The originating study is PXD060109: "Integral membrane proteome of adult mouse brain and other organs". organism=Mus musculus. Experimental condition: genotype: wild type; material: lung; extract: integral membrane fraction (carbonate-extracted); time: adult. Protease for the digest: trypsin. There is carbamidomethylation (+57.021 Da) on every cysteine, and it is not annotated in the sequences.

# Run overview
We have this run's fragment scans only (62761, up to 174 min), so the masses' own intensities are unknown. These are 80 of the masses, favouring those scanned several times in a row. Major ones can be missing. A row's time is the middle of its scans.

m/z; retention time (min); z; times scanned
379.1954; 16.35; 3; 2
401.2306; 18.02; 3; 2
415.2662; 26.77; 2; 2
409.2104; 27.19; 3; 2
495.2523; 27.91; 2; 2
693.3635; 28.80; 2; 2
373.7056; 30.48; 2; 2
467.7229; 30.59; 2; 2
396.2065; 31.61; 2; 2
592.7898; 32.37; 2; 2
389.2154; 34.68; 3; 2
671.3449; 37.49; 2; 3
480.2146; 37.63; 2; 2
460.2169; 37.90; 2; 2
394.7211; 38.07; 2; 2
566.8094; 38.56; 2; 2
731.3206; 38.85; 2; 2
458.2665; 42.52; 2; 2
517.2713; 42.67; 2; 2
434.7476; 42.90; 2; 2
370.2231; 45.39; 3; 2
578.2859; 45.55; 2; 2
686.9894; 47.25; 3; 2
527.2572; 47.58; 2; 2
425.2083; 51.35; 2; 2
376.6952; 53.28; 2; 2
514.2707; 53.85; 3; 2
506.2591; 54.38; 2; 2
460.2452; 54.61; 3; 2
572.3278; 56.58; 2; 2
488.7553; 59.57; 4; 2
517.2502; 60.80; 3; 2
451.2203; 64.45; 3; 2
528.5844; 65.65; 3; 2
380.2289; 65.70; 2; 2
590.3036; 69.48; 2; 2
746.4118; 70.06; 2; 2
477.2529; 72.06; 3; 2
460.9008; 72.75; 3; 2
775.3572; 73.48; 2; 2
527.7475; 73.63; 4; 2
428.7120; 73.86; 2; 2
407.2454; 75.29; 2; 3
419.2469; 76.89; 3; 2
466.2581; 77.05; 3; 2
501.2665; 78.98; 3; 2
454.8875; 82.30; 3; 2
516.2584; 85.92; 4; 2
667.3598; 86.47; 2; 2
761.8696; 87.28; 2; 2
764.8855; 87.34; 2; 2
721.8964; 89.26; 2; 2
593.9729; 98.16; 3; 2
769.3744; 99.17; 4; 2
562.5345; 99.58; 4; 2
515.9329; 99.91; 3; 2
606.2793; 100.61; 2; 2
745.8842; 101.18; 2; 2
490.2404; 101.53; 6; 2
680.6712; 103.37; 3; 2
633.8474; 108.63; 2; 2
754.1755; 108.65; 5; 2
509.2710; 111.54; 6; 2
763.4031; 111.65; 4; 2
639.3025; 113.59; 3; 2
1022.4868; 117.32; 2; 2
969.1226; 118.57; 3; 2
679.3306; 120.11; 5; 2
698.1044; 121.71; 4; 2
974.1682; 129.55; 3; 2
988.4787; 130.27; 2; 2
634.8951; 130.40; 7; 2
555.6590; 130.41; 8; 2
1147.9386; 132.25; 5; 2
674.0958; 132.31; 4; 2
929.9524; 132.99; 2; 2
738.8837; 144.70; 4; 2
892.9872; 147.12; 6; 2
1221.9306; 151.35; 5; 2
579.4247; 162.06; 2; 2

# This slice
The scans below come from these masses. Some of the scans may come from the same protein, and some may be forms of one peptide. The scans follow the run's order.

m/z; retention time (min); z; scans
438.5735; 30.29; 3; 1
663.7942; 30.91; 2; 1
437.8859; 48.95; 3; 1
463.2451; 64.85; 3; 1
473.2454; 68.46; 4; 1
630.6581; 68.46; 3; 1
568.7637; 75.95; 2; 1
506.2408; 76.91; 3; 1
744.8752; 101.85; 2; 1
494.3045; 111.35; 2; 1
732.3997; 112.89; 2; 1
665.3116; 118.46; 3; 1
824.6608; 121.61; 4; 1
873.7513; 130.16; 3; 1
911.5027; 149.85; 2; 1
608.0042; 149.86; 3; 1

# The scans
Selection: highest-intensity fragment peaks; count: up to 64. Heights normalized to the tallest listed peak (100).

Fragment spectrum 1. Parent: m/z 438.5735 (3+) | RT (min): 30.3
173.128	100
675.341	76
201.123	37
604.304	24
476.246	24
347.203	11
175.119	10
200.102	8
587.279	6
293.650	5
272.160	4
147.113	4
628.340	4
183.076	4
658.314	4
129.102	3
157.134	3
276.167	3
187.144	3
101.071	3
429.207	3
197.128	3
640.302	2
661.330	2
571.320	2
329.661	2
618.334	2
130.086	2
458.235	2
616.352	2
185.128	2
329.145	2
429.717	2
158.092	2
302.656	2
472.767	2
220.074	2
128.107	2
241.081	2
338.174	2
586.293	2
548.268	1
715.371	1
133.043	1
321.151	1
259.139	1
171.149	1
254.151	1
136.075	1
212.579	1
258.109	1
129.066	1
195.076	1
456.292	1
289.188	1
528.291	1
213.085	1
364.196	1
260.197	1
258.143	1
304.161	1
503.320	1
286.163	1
Assignments: nothing assigned
Proposed peptide: none found
Seems to contain ions of: SLAQEATR (2+, m/z 438.23): 175.119 [y1], 201.123 [b2], 272.160 [b3], 276.167 [y2], 347.203 [y3], 476.246 [y4], 604.304 [y5], 675.341 [y6]

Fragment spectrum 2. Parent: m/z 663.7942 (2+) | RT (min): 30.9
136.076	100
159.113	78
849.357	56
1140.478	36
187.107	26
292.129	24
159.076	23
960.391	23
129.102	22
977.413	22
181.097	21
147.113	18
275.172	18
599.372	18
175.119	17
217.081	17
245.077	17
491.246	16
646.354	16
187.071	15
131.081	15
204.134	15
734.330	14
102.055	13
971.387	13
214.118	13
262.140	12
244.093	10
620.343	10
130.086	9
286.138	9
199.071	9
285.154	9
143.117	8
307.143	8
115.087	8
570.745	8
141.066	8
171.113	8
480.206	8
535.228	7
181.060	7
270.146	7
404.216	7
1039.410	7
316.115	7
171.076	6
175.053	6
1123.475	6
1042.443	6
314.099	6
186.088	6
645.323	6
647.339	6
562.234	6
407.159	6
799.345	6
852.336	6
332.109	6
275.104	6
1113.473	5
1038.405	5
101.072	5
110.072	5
Assignments: 147.113 [y1], 204.134 [y2], 275.172 [y3], 404.216 [y4], 491.246 [y5], 734.330 [y7], 849.357 [y8], 977.413 [y9], 1140.478 [y10], 570.745 [y10^2], 187.107 [b2], 129.102 [y1-18], 130.086 [y1-17], 960.391 [y9-17], 480.206 [y9-18^2], 562.234 [y10-17^2], 159.113 [a2], 199.071 [int ES-18], 217.081 [int ES], 244.093 [int QD], 292.129 [int YQ], 101.072 [Q immonium], 102.055 [E immonium], 136.076 [Y immonium]
Proposed peptide: SVYQDNESEAGK
Probability: 99%
Protein: Adhesion G protein-coupled receptor L2 (Adgrl2, Q8JZZ7)

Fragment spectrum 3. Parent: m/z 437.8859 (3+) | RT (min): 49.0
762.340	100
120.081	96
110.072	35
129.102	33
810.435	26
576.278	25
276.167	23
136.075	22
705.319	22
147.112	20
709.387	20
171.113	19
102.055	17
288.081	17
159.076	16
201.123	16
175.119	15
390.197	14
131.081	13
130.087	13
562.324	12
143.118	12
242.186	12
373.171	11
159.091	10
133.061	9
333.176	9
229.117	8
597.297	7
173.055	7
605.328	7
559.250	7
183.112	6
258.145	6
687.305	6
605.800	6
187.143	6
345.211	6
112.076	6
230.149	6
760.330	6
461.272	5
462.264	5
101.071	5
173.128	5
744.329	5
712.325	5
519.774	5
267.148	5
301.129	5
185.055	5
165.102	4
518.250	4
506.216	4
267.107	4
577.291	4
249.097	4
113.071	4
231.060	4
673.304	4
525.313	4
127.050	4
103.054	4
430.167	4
Assignments: 147.112 [y1], 333.176 [y3], 461.272 [y4], 562.324 [y5], 709.387 [y6], 810.435 [y7], 462.264 [y8^2], 519.774 [y9^2], 577.291 [y10^2], 605.800 [y11^2], 159.076 [b2], 129.102 [y1-18], 130.087 [y1-17], 258.145 [y2-18], 131.081 [a2], 288.081 [int GDD], 102.055 [E immonium], 120.081 [F immonium]
Proposed peptide: TGDDLTFTKGEK
Probability: 99%
Protein: Tyrosine-protein kinase Fgr (Fgr, P14234)

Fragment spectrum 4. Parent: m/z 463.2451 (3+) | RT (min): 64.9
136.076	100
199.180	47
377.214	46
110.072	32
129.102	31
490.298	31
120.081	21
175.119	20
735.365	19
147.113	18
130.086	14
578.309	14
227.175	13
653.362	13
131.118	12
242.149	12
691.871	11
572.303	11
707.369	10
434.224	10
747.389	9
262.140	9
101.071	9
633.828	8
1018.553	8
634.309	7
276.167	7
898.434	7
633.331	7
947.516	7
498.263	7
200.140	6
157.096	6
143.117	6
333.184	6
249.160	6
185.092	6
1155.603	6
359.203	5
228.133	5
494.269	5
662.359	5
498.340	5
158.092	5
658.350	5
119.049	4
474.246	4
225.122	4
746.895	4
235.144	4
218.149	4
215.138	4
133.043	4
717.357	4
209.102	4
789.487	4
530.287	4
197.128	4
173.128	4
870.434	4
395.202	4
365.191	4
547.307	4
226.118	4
Assignments: 175.119 [y1], 276.167 [y2], 377.214 [y3], 490.298 [y4], 653.362 [y5], 572.303 [b6], 735.365 [b7], 898.434 [b8], 158.092 [y1-17], 359.203 [y3-18], 717.357 [b7-18], 707.369 [a7], 870.434 [a8], 136.076 [Y immonium]
Proposed peptide: KLDTGGYYITTR
Probability: 99%
Protein: Tyrosine-protein kinase Fgr (Fgr, P14234)

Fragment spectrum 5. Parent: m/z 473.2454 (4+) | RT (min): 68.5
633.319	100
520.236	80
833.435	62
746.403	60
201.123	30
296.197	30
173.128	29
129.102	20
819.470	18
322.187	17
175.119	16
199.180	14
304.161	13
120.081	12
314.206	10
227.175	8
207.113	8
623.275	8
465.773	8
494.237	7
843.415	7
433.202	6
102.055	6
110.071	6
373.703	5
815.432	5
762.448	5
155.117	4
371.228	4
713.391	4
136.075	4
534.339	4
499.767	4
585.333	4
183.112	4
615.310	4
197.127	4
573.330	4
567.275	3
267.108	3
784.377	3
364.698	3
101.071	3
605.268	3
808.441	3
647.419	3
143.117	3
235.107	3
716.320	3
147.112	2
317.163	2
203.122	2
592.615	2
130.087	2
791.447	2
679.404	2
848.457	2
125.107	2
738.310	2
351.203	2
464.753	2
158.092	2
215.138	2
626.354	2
Assignments: 175.119 [y1], 322.187 [y2], 494.237 [y4], 623.275 [y5], 371.228 [b3], 626.354 [b6], 499.767 [b9^2], 158.092 [y1-17], 605.268 [y5-18], 102.055 [E immonium], 120.081 [F immonium]
Proposed peptide: KLEPASKEDVGLEGDFR
Probability: 90%
Protein: Tyrosine-protein kinase Fgr (Fgr, P14234)
Probably co-isolated: LSILSEER (2+, m/z 473.76): 201.123 [b2], 304.161 [y2], 314.206 [b3], 433.202 [y3], 520.236 [y4], 633.319 [y5], 746.403 [y6], 833.435 [y7]

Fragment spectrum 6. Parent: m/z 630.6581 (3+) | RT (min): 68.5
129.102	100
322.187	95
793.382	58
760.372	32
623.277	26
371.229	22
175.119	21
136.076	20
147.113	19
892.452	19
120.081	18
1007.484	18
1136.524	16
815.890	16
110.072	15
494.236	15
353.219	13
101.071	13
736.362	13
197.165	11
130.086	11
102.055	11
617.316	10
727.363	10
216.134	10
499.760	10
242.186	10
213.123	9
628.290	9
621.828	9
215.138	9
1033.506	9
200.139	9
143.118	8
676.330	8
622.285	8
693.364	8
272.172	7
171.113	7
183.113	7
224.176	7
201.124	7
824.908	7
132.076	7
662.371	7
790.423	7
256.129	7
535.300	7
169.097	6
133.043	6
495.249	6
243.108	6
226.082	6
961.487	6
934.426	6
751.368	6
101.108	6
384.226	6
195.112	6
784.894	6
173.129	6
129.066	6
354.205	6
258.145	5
The same neutral mass as scan 5, in a different charge state and at about the same time. The peaks in common include that scan's b3, b9^2, y1, y2, y4 and y5.
Assignments: 175.119 [y1], 322.187 [y2], 494.236 [y4], 623.277 [y5], 736.362 [y6], 793.382 [y7], 892.452 [y8], 1007.484 [y9], 1136.524 [y10], 676.330 [y12^2], 760.372 [y14^2], 242.186 [b2], 371.229 [b3], 499.760 [b9^2], 784.894 [b15^2], 751.368 [y14-18^2], 815.890 [y15-18^2], 224.176 [b2-18], 353.219 [b3-18], 354.205 [b3-17], 101.108 [a1], 143.118 [int GL-28], 169.097 [int PA], 171.113 [int GL], 216.134 [int SK], 256.129 [int PAS], 258.145 [int KE], 384.226 [int PASK], 628.290 [int PASKED], 102.055 [E immonium], 120.081 [F immonium]
Proposed peptide: KLEPASKEDVGLEGDFR
Probability: 99%
Protein: Tyrosine-protein kinase Fgr (Fgr, P14234)

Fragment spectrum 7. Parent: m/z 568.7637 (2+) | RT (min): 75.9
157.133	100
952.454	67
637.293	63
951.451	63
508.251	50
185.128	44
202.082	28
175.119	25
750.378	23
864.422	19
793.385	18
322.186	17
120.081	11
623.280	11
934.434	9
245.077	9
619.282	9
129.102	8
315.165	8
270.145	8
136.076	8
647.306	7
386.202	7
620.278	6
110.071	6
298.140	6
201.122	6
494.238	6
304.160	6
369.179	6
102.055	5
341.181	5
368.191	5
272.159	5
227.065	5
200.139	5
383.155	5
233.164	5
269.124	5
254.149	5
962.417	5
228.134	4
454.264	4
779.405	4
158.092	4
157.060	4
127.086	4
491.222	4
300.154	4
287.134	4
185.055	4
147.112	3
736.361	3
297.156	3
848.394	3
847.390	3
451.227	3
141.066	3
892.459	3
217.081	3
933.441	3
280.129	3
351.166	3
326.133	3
Compared with scan 6, this peptide measures about 753.44 Da lighter. Recurring here: scan 6's y1, y2, y4, y5, y6, y7 and y8.
Assignments: 175.119 [y1], 322.186 [y2], 494.238 [y4], 623.280 [y5], 736.361 [y6], 793.385 [y7], 892.459 [y8], 245.077 [b2], 962.417 [b9], 158.092 [y1-17], 227.065 [b2-18], 326.133 [b3-18], 383.155 [b4-18], 102.055 [a1], 217.081 [a2], 120.081 [F immonium]
Proposed peptide: EDVGLEGDFR
Probability: 99%
Protein: Tyrosine-protein kinase Fgr (Fgr, P14234)
Probably co-isolated: ALSNIEGFER (2+, m/z 568.29): 185.128 [b2], 272.159 [b3], 304.160 [y2], 386.202 [b4], 508.251 [y4], 637.293 [y5], 750.378 [y6], 864.422 [y7], 951.451 [y8]

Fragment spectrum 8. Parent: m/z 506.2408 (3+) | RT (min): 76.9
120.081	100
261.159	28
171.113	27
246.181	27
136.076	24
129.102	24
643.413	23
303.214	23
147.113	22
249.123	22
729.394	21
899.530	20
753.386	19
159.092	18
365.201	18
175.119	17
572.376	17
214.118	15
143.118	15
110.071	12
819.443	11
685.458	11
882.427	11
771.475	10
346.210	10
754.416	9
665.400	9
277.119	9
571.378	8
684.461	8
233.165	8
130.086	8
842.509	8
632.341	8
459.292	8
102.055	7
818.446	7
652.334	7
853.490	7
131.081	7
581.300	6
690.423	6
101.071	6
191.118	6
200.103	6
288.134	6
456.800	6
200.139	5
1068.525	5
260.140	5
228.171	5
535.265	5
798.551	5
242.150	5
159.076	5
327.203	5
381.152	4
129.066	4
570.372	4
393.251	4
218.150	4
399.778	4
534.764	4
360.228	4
Assignments: 175.119 [y1], 303.214 [y2], 581.300 [y4], 652.334 [y5], 753.386 [y6], 882.427 [y7], 1068.525 [y8], 534.764 [y8^2], 277.119 [b2], 249.123 [a2], 102.055 [E immonium], 120.081 [F immonium], 136.076 [Y immonium], 159.092 [W immonium], 535.265 [y8^2 13C]
Proposed peptide: FEATWETAYDKR
Probability: 99%
Protein: Adhesion G protein-coupled receptor L2 (Adgrl2, Q8JZZ7)
Probably co-isolated: LGAQALLGAAK (2+, m/z 506.81): 147.113 [y1], 171.113 [b2], 218.150 [y2], 242.150 [b3], 346.210 [y4], 459.292 [y5], 572.376 [y6], 643.413 [y7], 771.475 [y8], 842.509 [y9], 899.530 [y10]

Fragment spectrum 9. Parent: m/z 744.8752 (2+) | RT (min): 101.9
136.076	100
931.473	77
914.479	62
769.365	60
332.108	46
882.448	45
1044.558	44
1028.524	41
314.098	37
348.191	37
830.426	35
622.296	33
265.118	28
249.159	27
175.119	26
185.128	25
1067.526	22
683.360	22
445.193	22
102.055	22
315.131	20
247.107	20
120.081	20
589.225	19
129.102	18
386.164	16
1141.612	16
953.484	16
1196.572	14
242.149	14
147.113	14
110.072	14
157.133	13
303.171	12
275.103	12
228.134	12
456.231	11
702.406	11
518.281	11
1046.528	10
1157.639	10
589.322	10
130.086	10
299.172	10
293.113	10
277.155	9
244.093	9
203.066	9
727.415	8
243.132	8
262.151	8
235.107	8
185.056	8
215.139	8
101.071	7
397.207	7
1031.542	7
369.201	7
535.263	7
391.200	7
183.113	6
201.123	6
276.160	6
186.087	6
Assignments: 175.119 [y1], 369.201 [y3], 456.231 [y4], 683.360 [y6], 830.426 [y7], 931.473 [y8], 1044.558 [y9], 1157.639 [y10], 203.066 [b2], 332.108 [b3], 445.193 [b4], 185.056 [b2-18], 314.098 [b3-18], 102.055 [E immonium], 110.072 [H immonium], 120.081 [F immonium]
Proposed peptide: DSELLTFNLSGHR
Probability: 99%
Protein: Sodium/potassium-transporting ATPase subunit beta-1-interacting protein 4 (Nkain4, Q9JMG4)

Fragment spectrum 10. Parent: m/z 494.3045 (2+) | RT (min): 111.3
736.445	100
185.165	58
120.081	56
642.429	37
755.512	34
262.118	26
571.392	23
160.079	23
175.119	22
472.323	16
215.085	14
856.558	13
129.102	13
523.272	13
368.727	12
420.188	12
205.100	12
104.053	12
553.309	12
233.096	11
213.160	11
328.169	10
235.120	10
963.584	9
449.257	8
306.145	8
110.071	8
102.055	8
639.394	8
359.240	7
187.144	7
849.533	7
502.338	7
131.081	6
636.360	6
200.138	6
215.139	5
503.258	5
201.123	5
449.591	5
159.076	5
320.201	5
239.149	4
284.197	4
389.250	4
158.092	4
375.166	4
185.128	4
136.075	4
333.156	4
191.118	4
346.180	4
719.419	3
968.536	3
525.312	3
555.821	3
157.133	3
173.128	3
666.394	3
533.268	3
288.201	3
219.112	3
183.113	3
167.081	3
Assignments: 175.119 [y1], 288.201 [y2], 359.240 [y3], 472.323 [y4], 571.392 [y5], 642.429 [y6], 755.512 [y7], 856.558 [y8], 233.096 [b2], 346.180 [b3], 158.092 [y1-17], 215.085 [b2-18], 328.169 [b3-18], 205.100 [a2], 284.197 [int LAV], 104.053 [M immonium]
Proposed peptide: MTLAVLALR
Probability: 99%
Protein: Methyltransferase like 7A1 (Tmt1a, Q8C6B0)
Probably co-isolated: VISAFNIPHITIR (3+, m/z 494.29): 213.160 [b2], 389.250 [y3], 502.338 [y4], 639.394 [y5], 736.445 [y6], 849.533 [y7]

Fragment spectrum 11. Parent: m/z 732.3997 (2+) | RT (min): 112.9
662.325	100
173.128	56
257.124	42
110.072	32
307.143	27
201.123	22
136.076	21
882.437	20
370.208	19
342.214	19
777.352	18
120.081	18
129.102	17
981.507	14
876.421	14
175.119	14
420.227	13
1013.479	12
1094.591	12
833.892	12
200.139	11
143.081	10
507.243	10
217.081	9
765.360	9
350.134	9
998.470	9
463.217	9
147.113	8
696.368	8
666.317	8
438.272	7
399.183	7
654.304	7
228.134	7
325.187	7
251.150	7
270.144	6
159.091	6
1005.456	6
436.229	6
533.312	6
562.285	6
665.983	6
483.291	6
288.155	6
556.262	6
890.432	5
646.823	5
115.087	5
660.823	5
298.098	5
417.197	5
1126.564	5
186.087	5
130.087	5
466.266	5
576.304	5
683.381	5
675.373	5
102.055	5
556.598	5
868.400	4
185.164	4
Assignments: 147.113 [y1], 307.143 [y2], 420.227 [y3], 533.312 [y4], 696.368 [y5], 882.437 [y7], 981.507 [y8], 1094.591 [y9], 143.081 [b2], 257.124 [b3], 370.208 [b4], 483.291 [b5], 129.102 [y1-18], 130.087 [y1-17], 466.266 [b5-17], 115.087 [a2], 342.214 [a4], 350.134 [int GEY], 463.217 [int GEYL], 102.055 [E immonium], 136.076 [Y immonium]
Proposed peptide: AANILVGEYLICK
Probability: 99%
Protein: Tyrosine-protein kinase Fgr (Fgr, P14234)

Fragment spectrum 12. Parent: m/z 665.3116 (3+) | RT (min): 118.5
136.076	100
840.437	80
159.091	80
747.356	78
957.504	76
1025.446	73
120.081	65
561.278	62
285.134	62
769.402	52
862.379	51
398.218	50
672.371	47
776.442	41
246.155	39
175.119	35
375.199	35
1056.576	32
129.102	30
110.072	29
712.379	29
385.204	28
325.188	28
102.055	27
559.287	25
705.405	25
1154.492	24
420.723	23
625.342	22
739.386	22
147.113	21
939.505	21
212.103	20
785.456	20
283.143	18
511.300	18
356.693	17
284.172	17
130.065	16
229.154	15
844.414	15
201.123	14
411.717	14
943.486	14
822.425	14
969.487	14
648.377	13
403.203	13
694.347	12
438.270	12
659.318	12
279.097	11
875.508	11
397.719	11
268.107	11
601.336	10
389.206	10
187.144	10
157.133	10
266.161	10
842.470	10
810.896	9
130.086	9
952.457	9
Assignments: 175.119 [y1], 246.155 [y2], 375.199 [y3], 561.278 [y4], 747.356 [y5], 862.379 [y6], 1025.446 [y7], 1154.492 [y8], 285.134 [b2], 398.218 [b3], 511.300 [b4], 625.342 [b5], 739.386 [b6], 840.437 [b7], 420.723 [b7^2], 969.487 [b8], 822.425 [b7-18], 411.717 [b7-18^2], 952.457 [b8-17], 659.318 [precursor-18^3], 279.097 [int YD], 102.055 [E immonium], 110.072 [H immonium], 120.081 [F immonium], 136.076 [Y immonium], 159.091 [W immonium]
Proposed peptide: FHILNNTEYDWWEAR
Probability: 99%
Protein: Tyrosine-protein kinase Fgr (Fgr, P14234)
Probably co-isolated: IPNIYAIGDVVAGPM[Oxidation]LAHK (3+, m/z 665.70): 147.113 [y1], 284.172 [y2], 325.188 [b3], 438.270 [b4], 601.336 [b5], 672.371 [b6], 712.379 [y6], 769.402 [y7], 785.456 [b7], 842.470 [b8], 939.505 [y9], 957.504 [b9], 1056.576 [b10]

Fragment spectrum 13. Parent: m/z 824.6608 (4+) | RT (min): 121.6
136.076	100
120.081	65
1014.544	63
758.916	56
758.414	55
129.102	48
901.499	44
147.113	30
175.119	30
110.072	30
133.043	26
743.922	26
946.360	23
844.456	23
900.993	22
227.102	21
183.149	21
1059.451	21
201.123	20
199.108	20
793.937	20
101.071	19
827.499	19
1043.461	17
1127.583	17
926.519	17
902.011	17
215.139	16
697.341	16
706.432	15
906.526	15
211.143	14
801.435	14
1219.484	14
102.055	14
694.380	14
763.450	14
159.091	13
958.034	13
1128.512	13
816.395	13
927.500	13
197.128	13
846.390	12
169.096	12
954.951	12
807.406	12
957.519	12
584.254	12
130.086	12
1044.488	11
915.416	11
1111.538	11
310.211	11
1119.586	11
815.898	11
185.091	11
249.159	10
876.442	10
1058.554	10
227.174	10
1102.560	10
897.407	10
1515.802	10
Assignments: 147.113 [y1], 827.499 [y8], 1515.802 [y14], 758.414 [y14^2], 793.937 [y15^2], 844.456 [y16^2], 900.993 [y17^2], 946.360 [b8], 1059.451 [b9], 1219.484 [b10], 129.102 [y1-18], 130.086 [y1-17], 201.123 [y2-17], 846.390 [b14-18^2], 101.071 [Q immonium], 102.055 [E immonium], 110.072 [H immonium], 133.043 [C(cam) immonium], 136.076 [Y immonium], 758.916 [y14^2 13C], 901.499 [y17^2 13C]
Proposed peptide: HYMEVNDGLCYLLTAPCTTTKPQTLGLAK
Probability: 90%
Protein: Tyrosine-protein kinase Fgr (Fgr, P14234)

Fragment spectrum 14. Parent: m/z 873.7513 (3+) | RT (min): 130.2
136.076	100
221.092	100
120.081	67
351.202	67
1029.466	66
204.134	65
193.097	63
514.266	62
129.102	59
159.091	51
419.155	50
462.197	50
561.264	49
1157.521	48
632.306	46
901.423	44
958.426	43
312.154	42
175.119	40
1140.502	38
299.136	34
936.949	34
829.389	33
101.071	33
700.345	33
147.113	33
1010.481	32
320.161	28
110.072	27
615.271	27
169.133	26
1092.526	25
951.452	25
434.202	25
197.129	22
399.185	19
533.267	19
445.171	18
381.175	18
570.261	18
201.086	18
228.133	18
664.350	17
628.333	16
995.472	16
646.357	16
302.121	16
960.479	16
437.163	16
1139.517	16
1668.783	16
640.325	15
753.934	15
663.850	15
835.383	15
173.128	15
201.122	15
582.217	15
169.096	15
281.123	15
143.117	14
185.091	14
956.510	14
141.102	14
Assignments: 147.113 [y1], 204.134 [y2], 351.202 [y3], 514.266 [y4], 700.345 [y5], 829.389 [y6], 958.426 [y7], 1029.466 [y8], 1157.521 [y9], 1668.783 [y14], 221.092 [b2], 320.161 [b3], 951.452 [b9], 129.102 [y1-18], 1139.517 [y9-18], 1140.502 [y9-17], 570.261 [y9-18^2], 193.097 [a2], 141.102 [int AP-28], 169.096 [int AP], 169.133 [int VP-28], 173.128 [int SI-28], 185.091 [int PS], 197.129 [int VP], 201.086 [int AE], 201.122 [int SI], 281.123 [int PSN-18], 299.136 [int PSN], 312.154 [int PVD], 399.185 [int PVDS], 445.171 [int EEW], 462.197 [int PSNY], 561.264 [int PSNYV], 632.306 [int PSNYVA], 640.325 [int PVDSIQ], 101.071 [Q immonium], 120.081 [F immonium], 136.076 [Y immonium], 159.091 [W immonium]
Proposed peptide: GYVPSNYVAPVDSIQAEEWYFGK
Probability: 99%
Protein: Tyrosine-protein kinase Fgr (Fgr, P14234)

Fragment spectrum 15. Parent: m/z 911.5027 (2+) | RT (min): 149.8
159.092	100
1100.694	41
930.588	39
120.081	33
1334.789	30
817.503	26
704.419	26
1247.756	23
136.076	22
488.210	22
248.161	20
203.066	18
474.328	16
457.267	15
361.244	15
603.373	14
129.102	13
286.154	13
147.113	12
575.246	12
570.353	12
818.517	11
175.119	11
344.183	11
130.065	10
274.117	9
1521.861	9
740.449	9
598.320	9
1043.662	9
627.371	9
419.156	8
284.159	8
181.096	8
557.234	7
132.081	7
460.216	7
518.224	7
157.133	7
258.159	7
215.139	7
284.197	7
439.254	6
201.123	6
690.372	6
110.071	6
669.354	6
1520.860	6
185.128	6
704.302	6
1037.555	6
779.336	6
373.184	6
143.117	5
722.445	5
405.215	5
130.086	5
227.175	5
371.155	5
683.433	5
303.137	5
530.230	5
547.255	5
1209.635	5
Assignments: 147.113 [y1], 248.161 [y2], 361.244 [y3], 474.328 [y4], 603.373 [y5], 704.419 [y6], 817.503 [y7], 930.588 [y8], 1043.662 [y9], 1100.694 [y10], 1247.756 [y11], 1334.789 [y12], 1520.860 [y13], 203.066 [b2], 488.210 [b4], 575.246 [b5], 779.336 [b7], 129.102 [y1-18], 130.086 [y1-17], 557.234 [b5-18], 704.302 [b6-18], 460.216 [a4], 547.255 [a5], 215.139 [int LT], 227.175 [int IL], 258.159 [int VW-28], 274.117 [int WS], 284.197 [int GIL], 286.154 [int VW], 344.183 [int LTE], 405.215 [int SFGI], 457.267 [int LLTE], 120.081 [F immonium], 159.092 [W immonium], 1521.861 [y13 13C]
Proposed peptide: SDVWSFGILLTELITK
Probability: 99%
Protein: Tyrosine-protein kinase Fgr (Fgr, P14234)

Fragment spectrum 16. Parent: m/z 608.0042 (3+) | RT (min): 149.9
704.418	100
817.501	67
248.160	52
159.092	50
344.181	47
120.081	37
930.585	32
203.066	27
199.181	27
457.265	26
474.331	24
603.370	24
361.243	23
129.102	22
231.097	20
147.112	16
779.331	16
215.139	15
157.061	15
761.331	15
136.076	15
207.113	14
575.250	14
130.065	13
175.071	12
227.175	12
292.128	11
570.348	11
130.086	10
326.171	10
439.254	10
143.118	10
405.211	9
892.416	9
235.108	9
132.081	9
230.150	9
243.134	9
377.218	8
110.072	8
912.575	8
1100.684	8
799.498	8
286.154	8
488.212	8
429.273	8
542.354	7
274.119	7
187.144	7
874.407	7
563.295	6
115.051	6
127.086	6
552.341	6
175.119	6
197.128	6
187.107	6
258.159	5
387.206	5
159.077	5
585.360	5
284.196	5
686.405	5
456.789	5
The same neutral mass as scan 15, at another charge and at about the same time. The peaks in common include scan 15's y2, y3, y4, y5, y6, y7, y8 and y10.
Assignments: 147.112 [y1], 248.160 [y2], 361.243 [y3], 474.331 [y4], 603.370 [y5], 704.418 [y6], 817.501 [y7], 930.585 [y8], 1100.684 [y10], 203.066 [b2], 488.212 [b4], 575.250 [b5], 779.331 [b7], 892.416 [b8], 129.102 [y1-18], 130.086 [y1-17], 230.150 [y2-18], 585.360 [y5-18], 686.405 [y6-18], 799.498 [y7-18], 912.575 [y8-18], 456.789 [y8-18^2], 761.331 [b7-18], 874.407 [b8-18], 175.071 [a2], 187.144 [int LT-28], 197.128 [int LT-18], 199.181 [int IL-28], 207.113 [int SF-28], 215.139 [int LT], 227.175 [int IL], 231.097 [int TE], 235.108 [int SF], 243.134 [int EL], 258.159 [int VW-28], 274.119 [int WS], 284.196 [int GIL], 286.154 [int VW], 292.128 [int SFG], 326.171 [int LTE-18], 344.181 [int LTE], 405.211 [int SFGI], 457.265 [int LLTE], 120.081 [F immonium], 159.092 [W immonium]
Proposed peptide: SDVWSFGILLTELITK
Probability: 99%
Protein: Tyrosine-protein kinase Fgr (Fgr, P14234)

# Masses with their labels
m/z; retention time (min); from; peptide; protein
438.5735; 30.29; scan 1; unknown; -
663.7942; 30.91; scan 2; SVYQDNESEAGK; Adgrl2
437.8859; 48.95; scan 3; TGDDLTFTKGEK; Fgr
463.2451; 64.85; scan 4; KLDTGGYYITTR; Fgr
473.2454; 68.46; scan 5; KLEPASKEDVGLEGDFR; Fgr
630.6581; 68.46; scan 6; KLEPASKEDVGLEGDFR; Fgr
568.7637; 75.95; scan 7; EDVGLEGDFR; Fgr
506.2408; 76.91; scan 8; FEATWETAYDKR; Adgrl2
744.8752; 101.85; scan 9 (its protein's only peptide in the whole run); DSELLTFNLSGHR; Nkain4 (rests on one peptide)
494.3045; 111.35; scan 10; MTLAVLALR; Tmt1a
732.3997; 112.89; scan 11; AANILVGEYLICK; Fgr
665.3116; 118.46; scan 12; FHILNNTEYDWWEAR; Fgr
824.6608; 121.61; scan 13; HYMEVNDGLCYLLTAPCTTTKPQTLGLAK; Fgr
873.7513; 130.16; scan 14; GYVPSNYVAPVDSIQAEEWYFGK; Fgr
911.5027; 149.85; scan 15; SDVWSFGILLTELITK; Fgr
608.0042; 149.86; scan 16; SDVWSFGILLTELITK; Fgr

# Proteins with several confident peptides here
- Scans 2 and 8: 2 peptides of Adhesion G protein-coupled receptor L2 (Adgrl2, Q8JZZ7). These scans cover residues 302-313 and 330-341 of its 1487 residues.
- Scans 3, 4, 5, 6, 7, 11, 12, 13, 14, 15 and 16: 9 peptides of Tyrosine-protein kinase Fgr (Fgr, P14234). These scans cover residues 8-24, 80-106, 114-136, 190-201, 213-241, 373-385 and 427-442 of its 517 residues.